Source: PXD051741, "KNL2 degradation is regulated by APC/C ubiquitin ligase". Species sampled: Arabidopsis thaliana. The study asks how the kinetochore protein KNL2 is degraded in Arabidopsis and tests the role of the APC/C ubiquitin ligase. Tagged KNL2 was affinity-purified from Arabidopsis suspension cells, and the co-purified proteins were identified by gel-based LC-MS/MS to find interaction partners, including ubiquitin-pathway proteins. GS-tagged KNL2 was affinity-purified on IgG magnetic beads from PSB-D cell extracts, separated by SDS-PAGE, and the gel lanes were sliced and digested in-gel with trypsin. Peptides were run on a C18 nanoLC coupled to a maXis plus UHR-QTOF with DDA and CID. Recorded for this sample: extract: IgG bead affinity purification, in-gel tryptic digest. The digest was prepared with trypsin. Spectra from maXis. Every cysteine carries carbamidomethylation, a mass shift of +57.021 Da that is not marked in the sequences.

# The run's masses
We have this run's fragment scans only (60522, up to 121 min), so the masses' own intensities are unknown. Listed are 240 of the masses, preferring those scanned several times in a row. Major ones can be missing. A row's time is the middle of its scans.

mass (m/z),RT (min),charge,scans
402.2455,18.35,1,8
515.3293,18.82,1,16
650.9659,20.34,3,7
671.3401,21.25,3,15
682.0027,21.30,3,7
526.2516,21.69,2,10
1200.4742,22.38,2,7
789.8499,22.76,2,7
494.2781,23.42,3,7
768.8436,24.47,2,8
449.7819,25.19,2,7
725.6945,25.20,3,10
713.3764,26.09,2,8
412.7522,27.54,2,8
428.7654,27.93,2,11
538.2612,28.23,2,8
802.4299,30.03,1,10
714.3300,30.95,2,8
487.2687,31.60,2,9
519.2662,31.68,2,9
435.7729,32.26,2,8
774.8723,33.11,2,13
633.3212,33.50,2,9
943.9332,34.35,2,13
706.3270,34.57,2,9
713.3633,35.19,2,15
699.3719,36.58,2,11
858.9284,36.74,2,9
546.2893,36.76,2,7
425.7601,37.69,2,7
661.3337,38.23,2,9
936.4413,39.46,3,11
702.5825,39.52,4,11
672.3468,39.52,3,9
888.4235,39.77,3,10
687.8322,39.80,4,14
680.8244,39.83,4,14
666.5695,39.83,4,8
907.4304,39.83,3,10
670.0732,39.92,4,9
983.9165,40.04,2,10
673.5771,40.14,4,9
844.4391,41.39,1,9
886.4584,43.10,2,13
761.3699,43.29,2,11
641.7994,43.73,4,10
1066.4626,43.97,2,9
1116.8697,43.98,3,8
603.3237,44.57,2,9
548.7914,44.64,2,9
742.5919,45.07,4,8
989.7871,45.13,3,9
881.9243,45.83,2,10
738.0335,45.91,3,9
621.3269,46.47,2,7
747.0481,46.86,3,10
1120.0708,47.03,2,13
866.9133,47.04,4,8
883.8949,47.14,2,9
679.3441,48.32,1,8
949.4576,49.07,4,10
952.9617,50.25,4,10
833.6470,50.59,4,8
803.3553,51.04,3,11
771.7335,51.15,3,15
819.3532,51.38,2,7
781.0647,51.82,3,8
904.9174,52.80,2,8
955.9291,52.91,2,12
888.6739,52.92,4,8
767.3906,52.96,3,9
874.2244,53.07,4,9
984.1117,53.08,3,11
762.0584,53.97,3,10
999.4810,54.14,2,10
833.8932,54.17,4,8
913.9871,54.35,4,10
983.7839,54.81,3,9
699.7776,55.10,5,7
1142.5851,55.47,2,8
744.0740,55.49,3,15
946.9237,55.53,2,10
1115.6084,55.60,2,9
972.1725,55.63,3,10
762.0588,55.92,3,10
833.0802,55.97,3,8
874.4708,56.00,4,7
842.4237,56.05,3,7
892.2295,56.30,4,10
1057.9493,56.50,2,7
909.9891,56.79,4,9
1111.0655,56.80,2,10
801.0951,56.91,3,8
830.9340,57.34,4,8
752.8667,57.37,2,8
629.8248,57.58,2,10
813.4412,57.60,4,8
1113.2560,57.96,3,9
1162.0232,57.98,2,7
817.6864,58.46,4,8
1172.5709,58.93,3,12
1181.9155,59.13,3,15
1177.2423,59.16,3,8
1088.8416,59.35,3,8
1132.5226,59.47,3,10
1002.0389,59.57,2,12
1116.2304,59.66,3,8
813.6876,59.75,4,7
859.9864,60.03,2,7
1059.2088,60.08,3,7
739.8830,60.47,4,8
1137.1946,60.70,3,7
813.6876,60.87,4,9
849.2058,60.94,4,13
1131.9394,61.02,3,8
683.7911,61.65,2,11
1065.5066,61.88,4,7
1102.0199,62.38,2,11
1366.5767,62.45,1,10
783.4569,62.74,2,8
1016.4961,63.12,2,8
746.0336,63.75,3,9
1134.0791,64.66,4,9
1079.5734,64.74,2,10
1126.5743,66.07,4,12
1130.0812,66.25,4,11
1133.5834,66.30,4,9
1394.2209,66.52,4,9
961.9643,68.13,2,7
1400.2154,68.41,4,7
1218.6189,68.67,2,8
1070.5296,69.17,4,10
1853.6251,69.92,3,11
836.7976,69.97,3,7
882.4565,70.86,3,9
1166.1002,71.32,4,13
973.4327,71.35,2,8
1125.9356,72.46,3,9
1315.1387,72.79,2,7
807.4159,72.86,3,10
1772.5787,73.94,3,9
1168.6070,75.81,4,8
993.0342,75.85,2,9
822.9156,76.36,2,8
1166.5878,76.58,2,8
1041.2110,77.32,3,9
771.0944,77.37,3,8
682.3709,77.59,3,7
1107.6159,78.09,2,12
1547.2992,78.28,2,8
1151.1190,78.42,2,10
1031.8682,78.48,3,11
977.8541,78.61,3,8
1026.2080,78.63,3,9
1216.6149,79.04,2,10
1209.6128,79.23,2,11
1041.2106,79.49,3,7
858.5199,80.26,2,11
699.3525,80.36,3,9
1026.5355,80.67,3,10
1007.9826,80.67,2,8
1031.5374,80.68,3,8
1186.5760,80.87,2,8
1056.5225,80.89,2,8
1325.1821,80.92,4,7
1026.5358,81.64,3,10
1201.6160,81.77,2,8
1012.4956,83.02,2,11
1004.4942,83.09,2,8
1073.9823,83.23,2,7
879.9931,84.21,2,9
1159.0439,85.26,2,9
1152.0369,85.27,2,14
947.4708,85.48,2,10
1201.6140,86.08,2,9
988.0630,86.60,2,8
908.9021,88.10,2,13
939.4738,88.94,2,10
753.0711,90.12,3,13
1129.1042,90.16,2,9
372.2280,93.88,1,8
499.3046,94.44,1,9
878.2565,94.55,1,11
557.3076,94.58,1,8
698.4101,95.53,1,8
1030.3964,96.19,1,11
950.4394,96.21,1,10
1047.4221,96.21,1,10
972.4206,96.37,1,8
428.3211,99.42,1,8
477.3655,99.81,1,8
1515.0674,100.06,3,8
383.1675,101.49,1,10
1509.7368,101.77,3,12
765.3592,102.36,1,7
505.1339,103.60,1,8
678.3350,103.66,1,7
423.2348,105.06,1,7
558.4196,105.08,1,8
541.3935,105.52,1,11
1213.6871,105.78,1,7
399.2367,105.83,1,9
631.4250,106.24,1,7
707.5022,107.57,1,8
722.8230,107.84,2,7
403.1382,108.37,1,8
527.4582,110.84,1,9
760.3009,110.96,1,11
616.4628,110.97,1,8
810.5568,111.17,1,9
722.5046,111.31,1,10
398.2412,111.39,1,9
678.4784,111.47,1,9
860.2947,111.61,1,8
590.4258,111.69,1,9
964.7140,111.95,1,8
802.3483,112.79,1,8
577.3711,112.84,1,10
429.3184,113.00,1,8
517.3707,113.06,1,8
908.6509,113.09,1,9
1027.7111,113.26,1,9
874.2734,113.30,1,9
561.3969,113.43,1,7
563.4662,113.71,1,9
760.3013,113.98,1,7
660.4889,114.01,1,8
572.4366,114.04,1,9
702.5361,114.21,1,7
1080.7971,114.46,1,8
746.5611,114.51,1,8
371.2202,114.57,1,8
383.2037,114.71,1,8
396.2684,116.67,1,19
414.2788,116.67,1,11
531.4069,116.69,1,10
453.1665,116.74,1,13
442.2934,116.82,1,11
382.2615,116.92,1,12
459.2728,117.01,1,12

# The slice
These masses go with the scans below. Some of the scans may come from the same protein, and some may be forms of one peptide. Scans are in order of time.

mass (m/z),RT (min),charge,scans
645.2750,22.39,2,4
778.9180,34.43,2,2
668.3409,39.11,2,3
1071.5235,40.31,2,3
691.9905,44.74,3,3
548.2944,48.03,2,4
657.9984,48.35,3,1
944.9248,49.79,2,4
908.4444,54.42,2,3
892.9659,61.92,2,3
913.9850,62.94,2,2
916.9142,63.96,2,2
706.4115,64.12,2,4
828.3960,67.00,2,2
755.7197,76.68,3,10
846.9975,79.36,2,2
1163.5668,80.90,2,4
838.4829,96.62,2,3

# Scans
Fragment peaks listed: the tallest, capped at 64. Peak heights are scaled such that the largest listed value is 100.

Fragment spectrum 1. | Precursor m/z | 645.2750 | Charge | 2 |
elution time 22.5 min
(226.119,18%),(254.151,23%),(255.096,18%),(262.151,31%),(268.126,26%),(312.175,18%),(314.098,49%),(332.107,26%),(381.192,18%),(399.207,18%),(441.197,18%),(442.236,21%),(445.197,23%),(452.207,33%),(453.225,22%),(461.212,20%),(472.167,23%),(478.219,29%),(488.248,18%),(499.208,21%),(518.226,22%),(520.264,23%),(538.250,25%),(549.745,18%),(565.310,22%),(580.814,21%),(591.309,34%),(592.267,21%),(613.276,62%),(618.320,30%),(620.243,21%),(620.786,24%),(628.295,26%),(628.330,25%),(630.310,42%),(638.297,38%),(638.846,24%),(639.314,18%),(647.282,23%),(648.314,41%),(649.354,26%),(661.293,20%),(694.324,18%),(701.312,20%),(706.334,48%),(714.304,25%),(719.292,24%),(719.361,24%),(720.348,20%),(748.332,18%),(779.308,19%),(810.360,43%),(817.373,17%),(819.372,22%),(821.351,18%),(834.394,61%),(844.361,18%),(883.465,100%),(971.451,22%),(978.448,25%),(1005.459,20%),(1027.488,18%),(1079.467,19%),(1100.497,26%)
Putative peptide: (+42.01)-M(+15.99)EHQDLTDSR
Confidence: 99%
Protein: MA3 DOMAIN-CONTAINING TRANSLATION REGULATORY FACTOR 2 (MRF2, O80548)
Explained peaks:
m/z 255.096: b2-CH4SO
m/z 262.151: y2
m/z 591.309: y5
m/z 613.276: p-CH4SO(2+)
m/z 706.334: y6
m/z 817.373: y7-NH3
m/z 834.394: y7
m/z 971.451: y8
m/z 1100.497: y9
Probably mixed in: DSEIAMGGYQPHHLSHR/3 at m/z 645.63, with y2 312.175, b3 332.107, y3 399.207, y5 649.354, y7 883.465

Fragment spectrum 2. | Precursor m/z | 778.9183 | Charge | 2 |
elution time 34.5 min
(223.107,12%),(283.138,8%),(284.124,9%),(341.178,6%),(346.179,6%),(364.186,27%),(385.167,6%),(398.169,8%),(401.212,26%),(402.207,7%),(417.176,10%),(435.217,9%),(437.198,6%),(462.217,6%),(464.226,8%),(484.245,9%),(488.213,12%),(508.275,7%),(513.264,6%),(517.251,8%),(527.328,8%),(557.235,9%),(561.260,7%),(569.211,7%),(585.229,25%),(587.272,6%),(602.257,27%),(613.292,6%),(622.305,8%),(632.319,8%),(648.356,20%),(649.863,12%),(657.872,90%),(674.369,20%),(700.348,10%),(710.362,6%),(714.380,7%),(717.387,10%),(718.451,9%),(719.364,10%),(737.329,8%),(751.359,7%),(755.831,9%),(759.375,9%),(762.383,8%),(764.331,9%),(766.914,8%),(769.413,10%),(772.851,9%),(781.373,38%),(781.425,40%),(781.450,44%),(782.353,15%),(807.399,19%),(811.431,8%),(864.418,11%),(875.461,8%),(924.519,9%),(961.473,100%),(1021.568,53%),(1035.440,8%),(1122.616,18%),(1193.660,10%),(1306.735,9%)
Putative peptide: SYLATPLHAEVVEK
Confidence: 99%
Protein: MA3 DOMAIN-CONTAINING TRANSLATION REGULATORY FACTOR 2 (MRF2, O80548)
Explained peaks:
m/z 223.107: a2
m/z 346.179: b3-H2O
m/z 364.186: b3
m/z 435.217: b4
m/z 674.369: y6
m/z 811.431: y7
m/z 924.519: y8
m/z 1021.568: y9
m/z 1122.616: y10
m/z 1193.660: y11
m/z 1306.735: y12

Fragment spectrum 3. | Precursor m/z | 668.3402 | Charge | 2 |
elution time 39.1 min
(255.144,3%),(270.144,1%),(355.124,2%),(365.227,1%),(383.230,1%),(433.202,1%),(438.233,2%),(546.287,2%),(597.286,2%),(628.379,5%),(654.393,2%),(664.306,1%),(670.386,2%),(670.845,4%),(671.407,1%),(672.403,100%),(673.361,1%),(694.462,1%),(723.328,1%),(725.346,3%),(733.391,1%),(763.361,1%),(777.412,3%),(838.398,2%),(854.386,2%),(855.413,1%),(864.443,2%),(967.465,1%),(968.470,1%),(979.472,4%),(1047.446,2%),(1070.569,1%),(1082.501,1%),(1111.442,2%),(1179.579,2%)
Putative peptide: GVSLDSPELYGAK
Confidence: 90%
Protein: Pumilio homolog 23 (APUM23, Q9C552)
Explained peaks:
m/z 438.233: y4
m/z 777.412: y7
m/z 864.443: y8
m/z 979.472: y9
m/z 1179.579: y11

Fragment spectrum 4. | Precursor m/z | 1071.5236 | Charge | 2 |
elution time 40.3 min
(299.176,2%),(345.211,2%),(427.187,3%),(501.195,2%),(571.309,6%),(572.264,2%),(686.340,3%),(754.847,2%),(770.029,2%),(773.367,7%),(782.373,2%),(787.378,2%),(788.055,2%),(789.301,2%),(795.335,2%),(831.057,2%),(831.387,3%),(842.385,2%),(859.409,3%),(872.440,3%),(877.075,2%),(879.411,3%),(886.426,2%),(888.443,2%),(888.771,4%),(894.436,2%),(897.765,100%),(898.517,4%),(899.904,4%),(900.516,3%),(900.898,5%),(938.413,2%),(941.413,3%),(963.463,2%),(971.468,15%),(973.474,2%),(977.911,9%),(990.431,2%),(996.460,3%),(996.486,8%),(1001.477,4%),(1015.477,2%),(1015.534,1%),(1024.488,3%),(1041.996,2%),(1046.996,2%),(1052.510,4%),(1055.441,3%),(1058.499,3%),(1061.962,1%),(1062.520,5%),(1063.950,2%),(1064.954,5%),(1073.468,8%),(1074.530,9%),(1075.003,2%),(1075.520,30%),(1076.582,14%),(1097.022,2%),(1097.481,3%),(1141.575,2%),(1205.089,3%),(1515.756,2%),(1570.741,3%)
Putative peptide: ISPAEEQSSLVEVSDPEPTK
Confidence: 90%
Protein: PWWP domain-containing protein 2 (PDP2, Q9SF36)
Explained peaks:
m/z 345.211: y3
m/z 571.309: y5
m/z 686.340: y6
m/z 773.367: y7
m/z 842.385: b8
m/z 872.440: y8
m/z 971.468: y18(2+)
m/z 1001.477: y9
m/z 1024.488: b10-H2O
m/z 1062.520: p-H2O(2+)
m/z 1141.575: b11
m/z 1515.756: y14

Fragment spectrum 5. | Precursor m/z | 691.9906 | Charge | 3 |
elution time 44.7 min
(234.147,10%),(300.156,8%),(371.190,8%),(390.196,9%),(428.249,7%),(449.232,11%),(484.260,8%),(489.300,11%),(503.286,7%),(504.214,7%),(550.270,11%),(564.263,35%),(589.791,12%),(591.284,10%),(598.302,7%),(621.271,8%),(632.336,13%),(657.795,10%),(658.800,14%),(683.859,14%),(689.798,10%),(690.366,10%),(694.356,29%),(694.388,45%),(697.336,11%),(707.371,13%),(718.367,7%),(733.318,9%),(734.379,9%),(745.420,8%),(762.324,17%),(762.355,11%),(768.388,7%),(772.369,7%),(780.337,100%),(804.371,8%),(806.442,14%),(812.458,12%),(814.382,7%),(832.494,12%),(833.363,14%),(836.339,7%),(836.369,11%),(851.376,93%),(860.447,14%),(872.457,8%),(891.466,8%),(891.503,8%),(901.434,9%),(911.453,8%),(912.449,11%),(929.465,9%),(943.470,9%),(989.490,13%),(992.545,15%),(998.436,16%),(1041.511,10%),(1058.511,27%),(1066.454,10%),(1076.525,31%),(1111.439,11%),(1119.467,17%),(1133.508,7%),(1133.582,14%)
Putative peptide: GKLEGFLDESFASEDSQSK
Confidence: 99%
Protein: MA3 DOMAIN-CONTAINING TRANSLATION REGULATORY FACTOR 2 (MRF2, O80548)
Explained peaks:
m/z 234.147: y2
m/z 300.156: LEG internal
m/z 428.249: b4
m/z 449.232: y4
m/z 564.263: y5
m/z 632.336: b6
m/z 745.420: b7
m/z 762.324: y7-H2O
m/z 780.337: y7
m/z 804.371: b15-H2O(2+)
m/z 833.363: y8-H2O
m/z 851.376: y8
m/z 860.447: b8
m/z 989.490: b9
m/z 998.436: y9
m/z 1058.511: b10-H2O
m/z 1076.525: b10

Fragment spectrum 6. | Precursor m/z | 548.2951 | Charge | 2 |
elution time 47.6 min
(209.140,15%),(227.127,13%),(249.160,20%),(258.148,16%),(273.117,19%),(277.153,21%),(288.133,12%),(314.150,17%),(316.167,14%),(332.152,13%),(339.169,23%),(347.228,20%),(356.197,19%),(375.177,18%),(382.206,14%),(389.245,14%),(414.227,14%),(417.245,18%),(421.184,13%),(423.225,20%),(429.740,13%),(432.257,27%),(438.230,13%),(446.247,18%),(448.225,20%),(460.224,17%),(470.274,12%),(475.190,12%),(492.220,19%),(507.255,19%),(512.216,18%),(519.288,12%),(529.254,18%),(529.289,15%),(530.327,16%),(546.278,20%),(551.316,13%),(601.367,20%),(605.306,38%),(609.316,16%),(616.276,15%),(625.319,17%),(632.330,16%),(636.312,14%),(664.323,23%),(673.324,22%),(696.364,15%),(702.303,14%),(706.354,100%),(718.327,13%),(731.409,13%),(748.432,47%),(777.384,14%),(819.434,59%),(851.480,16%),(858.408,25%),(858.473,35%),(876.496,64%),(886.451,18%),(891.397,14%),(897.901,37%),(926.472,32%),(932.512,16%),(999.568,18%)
Putative peptide: YLITLAMDR
Confidence: 99%
Protein: MA3 DOMAIN-CONTAINING TRANSLATION REGULATORY FACTOR 2 (MRF2, O80548)
Explained peaks:
m/z 249.160: a2
m/z 273.117: y2-NH3
m/z 277.153: b2
m/z 316.167: LAM internal
m/z 421.184: y3
m/z 475.190: y4-NH3
m/z 492.220: y4
m/z 605.306: y5
m/z 706.354: y6
m/z 819.434: y7
m/z 932.512: y8

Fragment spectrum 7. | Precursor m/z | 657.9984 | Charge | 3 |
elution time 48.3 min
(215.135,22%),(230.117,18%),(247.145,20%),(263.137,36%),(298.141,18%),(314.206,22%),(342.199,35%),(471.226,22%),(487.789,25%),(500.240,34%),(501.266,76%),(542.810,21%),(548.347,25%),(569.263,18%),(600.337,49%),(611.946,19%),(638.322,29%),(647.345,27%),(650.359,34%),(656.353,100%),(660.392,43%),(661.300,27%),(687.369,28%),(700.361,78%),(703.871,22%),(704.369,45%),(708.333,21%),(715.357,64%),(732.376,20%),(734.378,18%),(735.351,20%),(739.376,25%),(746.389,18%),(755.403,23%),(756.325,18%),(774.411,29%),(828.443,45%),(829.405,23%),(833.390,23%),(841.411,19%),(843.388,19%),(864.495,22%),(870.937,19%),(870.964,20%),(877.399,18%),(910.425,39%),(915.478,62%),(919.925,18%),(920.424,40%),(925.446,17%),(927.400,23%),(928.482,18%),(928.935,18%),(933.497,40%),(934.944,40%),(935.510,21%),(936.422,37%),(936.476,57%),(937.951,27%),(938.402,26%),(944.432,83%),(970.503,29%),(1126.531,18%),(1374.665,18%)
Putative peptide: RVDESLEDLSLDVPDAAK
Confidence: 99%
Protein: MA3 DOMAIN-CONTAINING TRANSLATION REGULATORY FACTOR 2 (MRF2, O80548)
Explained peaks:
m/z 314.206: LSL internal
m/z 500.240: b4
m/z 501.266: y5
m/z 569.263: b5-H2O
m/z 600.337: y6
m/z 700.361: b6
m/z 715.357: y7
m/z 828.443: y8
m/z 829.405: b7
m/z 833.390: b15-H2O(2+)
m/z 915.478: y9
m/z 927.400: b8-NH3
m/z 944.432: b8
m/z 1126.531: b10-H2O

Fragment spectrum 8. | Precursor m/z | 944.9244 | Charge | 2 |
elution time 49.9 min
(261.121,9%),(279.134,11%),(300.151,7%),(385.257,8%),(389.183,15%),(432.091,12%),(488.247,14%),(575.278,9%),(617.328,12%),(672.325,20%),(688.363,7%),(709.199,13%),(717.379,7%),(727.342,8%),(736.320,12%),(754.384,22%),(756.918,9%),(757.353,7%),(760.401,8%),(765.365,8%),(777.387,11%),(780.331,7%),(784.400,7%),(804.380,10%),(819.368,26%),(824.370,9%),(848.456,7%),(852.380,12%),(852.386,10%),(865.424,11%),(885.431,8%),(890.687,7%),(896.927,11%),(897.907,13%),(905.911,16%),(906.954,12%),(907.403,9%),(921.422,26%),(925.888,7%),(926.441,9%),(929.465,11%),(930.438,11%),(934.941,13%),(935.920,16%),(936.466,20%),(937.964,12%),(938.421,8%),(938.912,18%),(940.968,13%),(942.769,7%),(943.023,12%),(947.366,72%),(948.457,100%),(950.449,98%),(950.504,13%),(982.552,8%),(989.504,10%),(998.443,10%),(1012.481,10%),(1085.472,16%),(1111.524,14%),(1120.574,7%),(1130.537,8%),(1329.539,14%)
Against scan 5, this peptide measures about 185.12 Da lighter. Recurring here: scan 5's y7 and y9. Moved by the same mass: scan 5's b9 to 804.380 (b7 here).
Putative peptide: LEGFLDESFASEDSQSK
Confidence: 90%
Protein: MA3 DOMAIN-CONTAINING TRANSLATION REGULATORY FACTOR 2 (MRF2, O80548)
Explained peaks:
m/z 300.151: b3
m/z 780.331: y7
m/z 804.380: b7
m/z 935.920: p-H2O(2+)
m/z 998.443: y9
m/z 1085.472: y10
m/z 1329.539: y12

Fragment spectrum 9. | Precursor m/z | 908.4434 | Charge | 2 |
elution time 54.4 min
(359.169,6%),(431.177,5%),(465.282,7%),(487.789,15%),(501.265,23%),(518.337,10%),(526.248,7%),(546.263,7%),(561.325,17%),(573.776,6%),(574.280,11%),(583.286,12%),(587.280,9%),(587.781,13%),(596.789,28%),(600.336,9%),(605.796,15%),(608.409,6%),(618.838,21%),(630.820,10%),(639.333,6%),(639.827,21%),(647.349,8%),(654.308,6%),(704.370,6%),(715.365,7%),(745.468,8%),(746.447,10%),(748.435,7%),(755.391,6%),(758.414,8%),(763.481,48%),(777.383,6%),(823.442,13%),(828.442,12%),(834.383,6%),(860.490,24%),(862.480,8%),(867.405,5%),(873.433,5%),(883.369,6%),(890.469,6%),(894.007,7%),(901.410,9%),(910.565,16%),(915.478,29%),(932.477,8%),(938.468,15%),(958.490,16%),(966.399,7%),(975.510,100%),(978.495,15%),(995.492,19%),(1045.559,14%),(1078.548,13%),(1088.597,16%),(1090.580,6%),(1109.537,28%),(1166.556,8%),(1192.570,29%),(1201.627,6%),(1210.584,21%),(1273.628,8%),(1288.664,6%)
Relative to scan 7, this peptide measures about 156.10 Da lighter. Shared peaks include scan 7's y5, y6, y7, y8 and y9.
Putative peptide: VDESLEDLSLDVPDAAK
Confidence: 90%
Protein: MA3 DOMAIN-CONTAINING TRANSLATION REGULATORY FACTOR 2 (MRF2, O80548)
Explained peaks:
m/z 431.177: b4
m/z 501.265: y5
m/z 526.248: b5-H2O
m/z 600.336: y6
m/z 715.365: y7
m/z 828.442: y8
m/z 901.410: b8
m/z 915.478: y9

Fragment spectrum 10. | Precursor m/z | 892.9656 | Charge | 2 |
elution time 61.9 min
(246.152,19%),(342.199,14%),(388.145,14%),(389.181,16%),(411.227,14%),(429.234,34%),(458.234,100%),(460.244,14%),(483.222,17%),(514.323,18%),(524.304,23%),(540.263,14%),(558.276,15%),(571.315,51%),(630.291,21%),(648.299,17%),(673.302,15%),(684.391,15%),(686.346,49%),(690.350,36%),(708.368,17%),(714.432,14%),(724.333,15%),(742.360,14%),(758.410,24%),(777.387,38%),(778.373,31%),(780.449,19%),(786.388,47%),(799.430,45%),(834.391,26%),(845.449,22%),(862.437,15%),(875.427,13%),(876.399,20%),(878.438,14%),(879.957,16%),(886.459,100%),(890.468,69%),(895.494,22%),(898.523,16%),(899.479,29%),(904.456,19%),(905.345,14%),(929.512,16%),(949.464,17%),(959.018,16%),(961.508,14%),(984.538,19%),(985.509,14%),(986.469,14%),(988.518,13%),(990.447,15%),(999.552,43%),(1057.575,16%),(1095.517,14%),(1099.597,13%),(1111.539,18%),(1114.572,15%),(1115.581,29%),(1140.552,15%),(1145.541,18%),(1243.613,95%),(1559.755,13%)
Putative peptide: IIDSIEDLSLDIPDAR
Confidence: 99%
Protein: MA3 DOMAIN-CONTAINING TRANSLATION REGULATORY FACTOR 2 (MRF2, O80548)
Explained peaks:
m/z 246.152: y2
m/z 342.199: b3
m/z 411.227: b4-H2O
m/z 429.234: b4
m/z 458.234: y4
m/z 524.304: b5-H2O
m/z 571.315: y5
m/z 686.346: y6
m/z 786.388: b7
m/z 799.430: y7
m/z 886.459: y8
m/z 899.479: b8
m/z 999.552: y9
m/z 1099.597: b10
m/z 1114.572: y10
m/z 1243.613: y11

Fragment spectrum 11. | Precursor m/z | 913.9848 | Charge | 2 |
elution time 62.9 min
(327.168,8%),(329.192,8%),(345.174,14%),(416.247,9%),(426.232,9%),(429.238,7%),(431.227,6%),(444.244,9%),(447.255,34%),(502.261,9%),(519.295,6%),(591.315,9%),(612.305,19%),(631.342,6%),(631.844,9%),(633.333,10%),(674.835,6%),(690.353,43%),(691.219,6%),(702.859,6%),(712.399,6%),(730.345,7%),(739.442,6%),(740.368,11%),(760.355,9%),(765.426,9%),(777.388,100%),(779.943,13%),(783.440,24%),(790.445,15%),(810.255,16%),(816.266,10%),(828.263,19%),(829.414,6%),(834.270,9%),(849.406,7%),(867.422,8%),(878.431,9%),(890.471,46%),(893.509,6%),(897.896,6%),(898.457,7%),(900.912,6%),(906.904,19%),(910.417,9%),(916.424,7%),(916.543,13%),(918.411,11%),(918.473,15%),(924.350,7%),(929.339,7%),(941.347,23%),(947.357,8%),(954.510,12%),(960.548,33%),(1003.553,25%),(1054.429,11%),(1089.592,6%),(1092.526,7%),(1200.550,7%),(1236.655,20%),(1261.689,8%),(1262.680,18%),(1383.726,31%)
Putative peptide: VSSAVFFEPANLVGYVK
Confidence: 90%
Protein: PWWP domain-containing protein 2 (PDP2, Q9SF36)
Explained peaks:
m/z 327.168: b4-H2O
m/z 345.174: b4
m/z 416.247: a5
m/z 426.232: b5-H2O
m/z 444.244: b5
m/z 591.315: b6
m/z 849.406: b8-H2O
m/z 867.422: b8
m/z 960.548: y9
m/z 1089.592: y10
m/z 1236.655: y11
m/z 1383.726: y12

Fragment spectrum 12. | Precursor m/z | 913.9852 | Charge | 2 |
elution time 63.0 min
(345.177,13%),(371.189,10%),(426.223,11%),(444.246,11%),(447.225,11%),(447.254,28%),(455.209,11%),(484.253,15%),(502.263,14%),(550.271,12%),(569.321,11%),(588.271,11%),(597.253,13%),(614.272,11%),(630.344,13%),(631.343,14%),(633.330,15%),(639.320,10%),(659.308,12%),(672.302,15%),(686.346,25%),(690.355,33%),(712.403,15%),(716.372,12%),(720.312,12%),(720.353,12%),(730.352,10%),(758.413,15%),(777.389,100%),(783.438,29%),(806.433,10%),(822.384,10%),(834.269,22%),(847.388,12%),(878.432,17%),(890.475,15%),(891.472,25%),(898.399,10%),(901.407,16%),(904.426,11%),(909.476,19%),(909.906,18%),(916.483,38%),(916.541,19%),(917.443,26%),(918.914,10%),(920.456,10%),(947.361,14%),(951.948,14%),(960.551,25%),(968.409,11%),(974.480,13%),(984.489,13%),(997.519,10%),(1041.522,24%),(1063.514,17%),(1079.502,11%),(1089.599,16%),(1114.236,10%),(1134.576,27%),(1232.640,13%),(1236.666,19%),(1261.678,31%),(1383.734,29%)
The same precursor as scan 11 and at about the same time. Shared peaks include that scan's b4, b5, y9, y10, y11 and y12.
Putative peptide: VSSAVFFEPANLVGYVK
Confidence: 90%
Protein: PWWP domain-containing protein 2 (PDP2, Q9SF36)
Explained peaks:
m/z 345.177: b4
m/z 444.246: b5
m/z 960.551: y9
m/z 1089.599: y10
m/z 1236.666: y11
m/z 1383.734: y12

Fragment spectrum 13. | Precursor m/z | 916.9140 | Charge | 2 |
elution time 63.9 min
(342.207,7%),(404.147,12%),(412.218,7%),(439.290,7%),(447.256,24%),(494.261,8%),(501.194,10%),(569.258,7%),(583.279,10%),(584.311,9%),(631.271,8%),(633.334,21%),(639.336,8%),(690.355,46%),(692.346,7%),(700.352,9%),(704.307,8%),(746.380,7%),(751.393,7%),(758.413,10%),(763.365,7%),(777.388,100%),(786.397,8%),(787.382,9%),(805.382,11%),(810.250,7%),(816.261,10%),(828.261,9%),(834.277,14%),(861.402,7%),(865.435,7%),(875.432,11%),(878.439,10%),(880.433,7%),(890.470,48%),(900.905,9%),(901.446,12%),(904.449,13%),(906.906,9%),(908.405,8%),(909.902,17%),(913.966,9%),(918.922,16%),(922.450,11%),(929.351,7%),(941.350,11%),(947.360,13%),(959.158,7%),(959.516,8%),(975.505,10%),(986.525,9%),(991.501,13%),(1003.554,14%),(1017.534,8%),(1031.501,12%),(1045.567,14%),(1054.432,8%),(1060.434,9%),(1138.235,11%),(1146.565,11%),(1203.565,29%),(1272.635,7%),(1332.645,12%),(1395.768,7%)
Putative peptide: DQEQMGIMWEELAPR
Confidence: 60%
Protein: Pumilio homolog 23 (APUM23, Q9C552), if the peptide is right
Explained peaks:
m/z 501.194: b4
m/z 908.405: p-NH3(2+)
m/z 1031.501: y8
m/z 1332.645: y11

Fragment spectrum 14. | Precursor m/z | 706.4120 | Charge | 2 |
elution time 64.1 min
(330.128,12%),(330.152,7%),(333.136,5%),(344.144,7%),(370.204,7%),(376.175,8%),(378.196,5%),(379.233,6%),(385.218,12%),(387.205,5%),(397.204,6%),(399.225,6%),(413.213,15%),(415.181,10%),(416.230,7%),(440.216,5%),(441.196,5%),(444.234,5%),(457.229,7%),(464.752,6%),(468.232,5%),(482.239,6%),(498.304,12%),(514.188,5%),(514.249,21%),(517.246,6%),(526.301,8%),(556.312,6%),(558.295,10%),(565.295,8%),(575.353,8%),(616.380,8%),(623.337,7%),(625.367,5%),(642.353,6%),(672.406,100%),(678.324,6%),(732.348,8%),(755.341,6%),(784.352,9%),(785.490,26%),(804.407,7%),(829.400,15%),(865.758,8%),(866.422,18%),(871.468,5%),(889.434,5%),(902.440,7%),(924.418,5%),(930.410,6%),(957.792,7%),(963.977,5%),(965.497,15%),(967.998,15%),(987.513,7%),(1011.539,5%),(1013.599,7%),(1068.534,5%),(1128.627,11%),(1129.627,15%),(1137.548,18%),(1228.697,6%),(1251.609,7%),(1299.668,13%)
Putative peptide: AIVDDILPPAFLK
Confidence: 99%
Protein: MA3 DOMAIN-CONTAINING TRANSLATION REGULATORY FACTOR 2 (MRF2, O80548)
Explained peaks:
m/z 330.128: VDD internal
m/z 344.144: DDI internal
m/z 379.233: LPPA internal
m/z 399.225: b4
m/z 457.229: DDIL internal
m/z 514.249: b5
m/z 526.301: PPAFL internal
m/z 575.353: y5
m/z 672.406: y6
m/z 785.490: y7
m/z 1013.599: y9
m/z 1128.627: y10
m/z 1129.627: y10+i

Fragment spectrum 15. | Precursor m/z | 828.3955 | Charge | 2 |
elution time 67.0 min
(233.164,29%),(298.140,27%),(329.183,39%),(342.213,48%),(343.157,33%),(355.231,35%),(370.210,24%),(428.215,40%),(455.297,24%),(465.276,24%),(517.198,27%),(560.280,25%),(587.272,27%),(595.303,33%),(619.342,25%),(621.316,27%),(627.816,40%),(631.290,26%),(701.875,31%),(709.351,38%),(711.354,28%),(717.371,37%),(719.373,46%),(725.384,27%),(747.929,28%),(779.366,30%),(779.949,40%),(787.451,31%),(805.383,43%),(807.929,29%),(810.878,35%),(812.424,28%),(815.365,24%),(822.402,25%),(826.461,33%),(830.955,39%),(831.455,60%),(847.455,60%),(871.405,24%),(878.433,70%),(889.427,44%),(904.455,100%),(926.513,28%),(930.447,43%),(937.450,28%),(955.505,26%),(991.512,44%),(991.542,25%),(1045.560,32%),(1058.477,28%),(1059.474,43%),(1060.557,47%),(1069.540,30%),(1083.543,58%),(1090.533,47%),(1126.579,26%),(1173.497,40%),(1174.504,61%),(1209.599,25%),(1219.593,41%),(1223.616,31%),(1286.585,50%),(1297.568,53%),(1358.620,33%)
Putative peptide: GLGAALDSFDNLFCR
Confidence: 90%
Protein: Histone-lysine N-methyltransferase EZA1 (EZA1, Q9ZSM8)
Explained peaks:
m/z 342.213: a5
m/z 370.210: b5
m/z 595.303: y4
m/z 709.351: y5
m/z 1058.477: y8
m/z 1173.497: y9
m/z 1286.585: y10

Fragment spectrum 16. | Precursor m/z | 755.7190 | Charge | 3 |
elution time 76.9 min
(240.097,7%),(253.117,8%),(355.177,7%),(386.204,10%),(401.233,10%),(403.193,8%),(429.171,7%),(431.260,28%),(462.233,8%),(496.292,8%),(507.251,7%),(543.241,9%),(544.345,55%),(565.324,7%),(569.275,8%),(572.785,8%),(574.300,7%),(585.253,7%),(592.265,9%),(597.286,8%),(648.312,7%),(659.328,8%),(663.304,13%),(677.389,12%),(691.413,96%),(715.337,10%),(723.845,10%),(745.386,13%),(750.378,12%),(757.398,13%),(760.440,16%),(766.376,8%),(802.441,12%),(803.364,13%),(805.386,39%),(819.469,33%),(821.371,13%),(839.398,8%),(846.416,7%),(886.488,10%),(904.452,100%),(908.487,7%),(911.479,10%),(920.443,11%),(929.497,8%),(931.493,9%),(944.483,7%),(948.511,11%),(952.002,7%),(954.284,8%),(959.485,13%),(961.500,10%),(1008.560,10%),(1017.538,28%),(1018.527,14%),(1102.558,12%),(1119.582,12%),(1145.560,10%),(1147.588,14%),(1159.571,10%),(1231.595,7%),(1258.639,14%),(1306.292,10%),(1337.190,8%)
Putative peptide: none found

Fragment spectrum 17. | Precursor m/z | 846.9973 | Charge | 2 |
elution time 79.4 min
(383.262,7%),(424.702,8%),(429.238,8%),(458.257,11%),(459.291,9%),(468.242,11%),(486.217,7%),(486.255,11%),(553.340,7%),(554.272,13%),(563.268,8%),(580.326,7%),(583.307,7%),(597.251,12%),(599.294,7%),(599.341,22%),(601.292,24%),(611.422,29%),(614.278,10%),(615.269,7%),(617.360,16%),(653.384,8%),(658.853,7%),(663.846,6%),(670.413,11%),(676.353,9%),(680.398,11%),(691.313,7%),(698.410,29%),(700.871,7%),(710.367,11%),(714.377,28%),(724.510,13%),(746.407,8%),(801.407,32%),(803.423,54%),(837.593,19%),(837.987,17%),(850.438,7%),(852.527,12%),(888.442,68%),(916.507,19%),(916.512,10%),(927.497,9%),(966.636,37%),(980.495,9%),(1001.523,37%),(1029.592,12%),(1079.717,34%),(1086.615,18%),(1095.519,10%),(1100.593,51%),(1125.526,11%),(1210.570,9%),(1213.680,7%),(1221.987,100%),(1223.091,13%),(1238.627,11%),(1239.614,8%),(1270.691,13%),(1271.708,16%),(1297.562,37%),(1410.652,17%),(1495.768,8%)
Putative peptide: QDEQLLEIIPLILR
Confidence: 90%
Protein: Pumilio homolog 23 (APUM23, Q9C552)
Explained peaks:
m/z 597.251: b5-NH3
m/z 611.422: y5
m/z 614.278: b5
m/z 724.510: y6
m/z 837.593: y7
m/z 837.987: p-H2O(2+)
m/z 966.636: y8
m/z 1079.717: y9

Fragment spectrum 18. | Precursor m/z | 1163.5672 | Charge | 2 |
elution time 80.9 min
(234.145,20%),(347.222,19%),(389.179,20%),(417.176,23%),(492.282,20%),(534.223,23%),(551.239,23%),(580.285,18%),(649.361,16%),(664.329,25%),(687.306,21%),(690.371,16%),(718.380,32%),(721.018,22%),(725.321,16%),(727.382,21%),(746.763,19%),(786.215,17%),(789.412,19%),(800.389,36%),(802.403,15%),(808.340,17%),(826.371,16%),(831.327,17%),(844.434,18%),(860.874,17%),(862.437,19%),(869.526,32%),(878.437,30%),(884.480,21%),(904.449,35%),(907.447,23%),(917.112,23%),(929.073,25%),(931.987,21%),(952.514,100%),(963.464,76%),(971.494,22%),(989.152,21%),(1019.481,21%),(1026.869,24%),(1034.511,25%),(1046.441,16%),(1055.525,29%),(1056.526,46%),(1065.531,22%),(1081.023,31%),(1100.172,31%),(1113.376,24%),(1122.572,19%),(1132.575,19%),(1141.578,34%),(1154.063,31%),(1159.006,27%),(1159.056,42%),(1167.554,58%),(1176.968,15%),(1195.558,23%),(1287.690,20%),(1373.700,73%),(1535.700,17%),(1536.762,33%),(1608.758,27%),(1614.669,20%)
Putative peptide: TAGDFLLADQVETMWETAISK
Confidence: 90%
Protein: Exocyst complex component SEC15A (SEC15A, Q9LXX6)
Explained peaks:
m/z 234.145: y2
m/z 347.222: y3
m/z 718.380: b7
m/z 789.412: b8
m/z 904.449: b9
m/z 1195.558: y10
m/z 1608.758: y14

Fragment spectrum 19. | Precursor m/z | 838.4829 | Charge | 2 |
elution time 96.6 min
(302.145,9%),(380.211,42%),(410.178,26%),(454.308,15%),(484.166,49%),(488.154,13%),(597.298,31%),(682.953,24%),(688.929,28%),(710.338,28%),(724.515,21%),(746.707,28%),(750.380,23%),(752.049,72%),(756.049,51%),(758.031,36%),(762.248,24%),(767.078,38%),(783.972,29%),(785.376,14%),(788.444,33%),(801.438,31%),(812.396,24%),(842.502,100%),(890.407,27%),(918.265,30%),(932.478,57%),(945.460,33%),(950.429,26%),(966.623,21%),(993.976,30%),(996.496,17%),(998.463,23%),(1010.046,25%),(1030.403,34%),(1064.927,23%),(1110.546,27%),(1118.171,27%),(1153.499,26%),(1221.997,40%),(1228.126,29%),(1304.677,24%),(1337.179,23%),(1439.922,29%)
Putative peptide: (-17.03)-QDEQLLEIIPLILR
Confidence: 60%
Protein: Pumilio homolog 23 (APUM23, Q9C552), if the peptide is right
Explained peaks:
m/z 484.166: b4
m/z 710.338: b6
m/z 724.515: y6
m/z 966.623: y8

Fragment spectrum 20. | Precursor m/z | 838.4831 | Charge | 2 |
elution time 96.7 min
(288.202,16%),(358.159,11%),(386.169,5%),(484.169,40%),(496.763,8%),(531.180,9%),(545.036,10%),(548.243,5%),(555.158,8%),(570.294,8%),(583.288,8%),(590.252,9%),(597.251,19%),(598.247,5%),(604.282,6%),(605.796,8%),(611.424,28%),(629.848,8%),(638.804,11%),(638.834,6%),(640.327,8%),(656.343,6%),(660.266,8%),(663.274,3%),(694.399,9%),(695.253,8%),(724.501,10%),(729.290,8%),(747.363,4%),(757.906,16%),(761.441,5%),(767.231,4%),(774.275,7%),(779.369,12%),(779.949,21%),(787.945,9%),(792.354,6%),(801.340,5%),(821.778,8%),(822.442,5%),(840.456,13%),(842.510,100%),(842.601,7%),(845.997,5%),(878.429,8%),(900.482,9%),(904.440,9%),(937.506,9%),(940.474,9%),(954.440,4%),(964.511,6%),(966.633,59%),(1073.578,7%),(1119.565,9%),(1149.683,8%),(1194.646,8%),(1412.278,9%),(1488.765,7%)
Relative to scan 17, this peptide measures about 17.03 Da lighter. The peaks in common include scan 17's y5, y6 and y8. Shifted by that mass: scan 17's b5 to 597.251.
Putative peptide: (-17.03)-QDEQLLEIIPLILR
Confidence: 90%
Protein: Pumilio homolog 23 (APUM23, Q9C552)
Explained peaks:
m/z 288.202: y2
m/z 484.169: b4
m/z 597.251: b5
m/z 611.424: y5
m/z 724.501: y6
m/z 966.633: y8

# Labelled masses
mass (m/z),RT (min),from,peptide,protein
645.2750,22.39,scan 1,(+42.01)-M(+15.99)EHQDLTDSR,MRF2
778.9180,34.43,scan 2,SYLATPLHAEVVEK,MRF2
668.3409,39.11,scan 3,GVSLDSPELYGAK,APUM23
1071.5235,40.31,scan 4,ISPAEEQSSLVEVSDPEPTK,PDP2
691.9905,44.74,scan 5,GKLEGFLDESFASEDSQSK,MRF2
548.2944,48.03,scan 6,YLITLAMDR,MRF2
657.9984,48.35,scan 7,RVDESLEDLSLDVPDAAK,MRF2
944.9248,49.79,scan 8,LEGFLDESFASEDSQSK,MRF2
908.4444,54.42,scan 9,VDESLEDLSLDVPDAAK,MRF2
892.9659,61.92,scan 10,IIDSIEDLSLDIPDAR,MRF2
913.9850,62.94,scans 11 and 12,VSSAVFFEPANLVGYVK,PDP2
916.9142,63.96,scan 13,DQEQMGIMWEELAPR (uncertain),"APUM23, if the peptide is right"
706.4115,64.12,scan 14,AIVDDILPPAFLK,MRF2
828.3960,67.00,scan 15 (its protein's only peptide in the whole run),GLGAALDSFDNLFCR,EZA1 (rests on one peptide)
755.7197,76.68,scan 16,not assigned,-
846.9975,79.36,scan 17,QDEQLLEIIPLILR,APUM23
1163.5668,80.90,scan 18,TAGDFLLADQVETMWETAISK,SEC15A
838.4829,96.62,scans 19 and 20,(-17.03)-QDEQLLEIIPLILR,APUM23

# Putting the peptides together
- Scans 1, 2, 5, 6, 7, 8, 9, 10 and 14: 9 peptides of MA3 DOMAIN-CONTAINING TRANSLATION REGULATORY FACTOR 2 (MRF2, O80548). These scans cover residues 1-10, 195-207, 229-242, 334-349, 432-440, 639-656 and 665-683 of its 693 residues.
- Scans 3, 17 and 20: 2 peptides of Pumilio homolog 23 (APUM23, Q9C552). These scans cover residues 234-246 and 316-329 of its 753 residues. Scans 13 and 19 may belong here too.
- Scans 4, 11 and 12: 2 peptides of PWWP domain-containing protein 2 (PDP2, Q9SF36). These scans cover residues 328-344 and 395-414 of its 726 residues.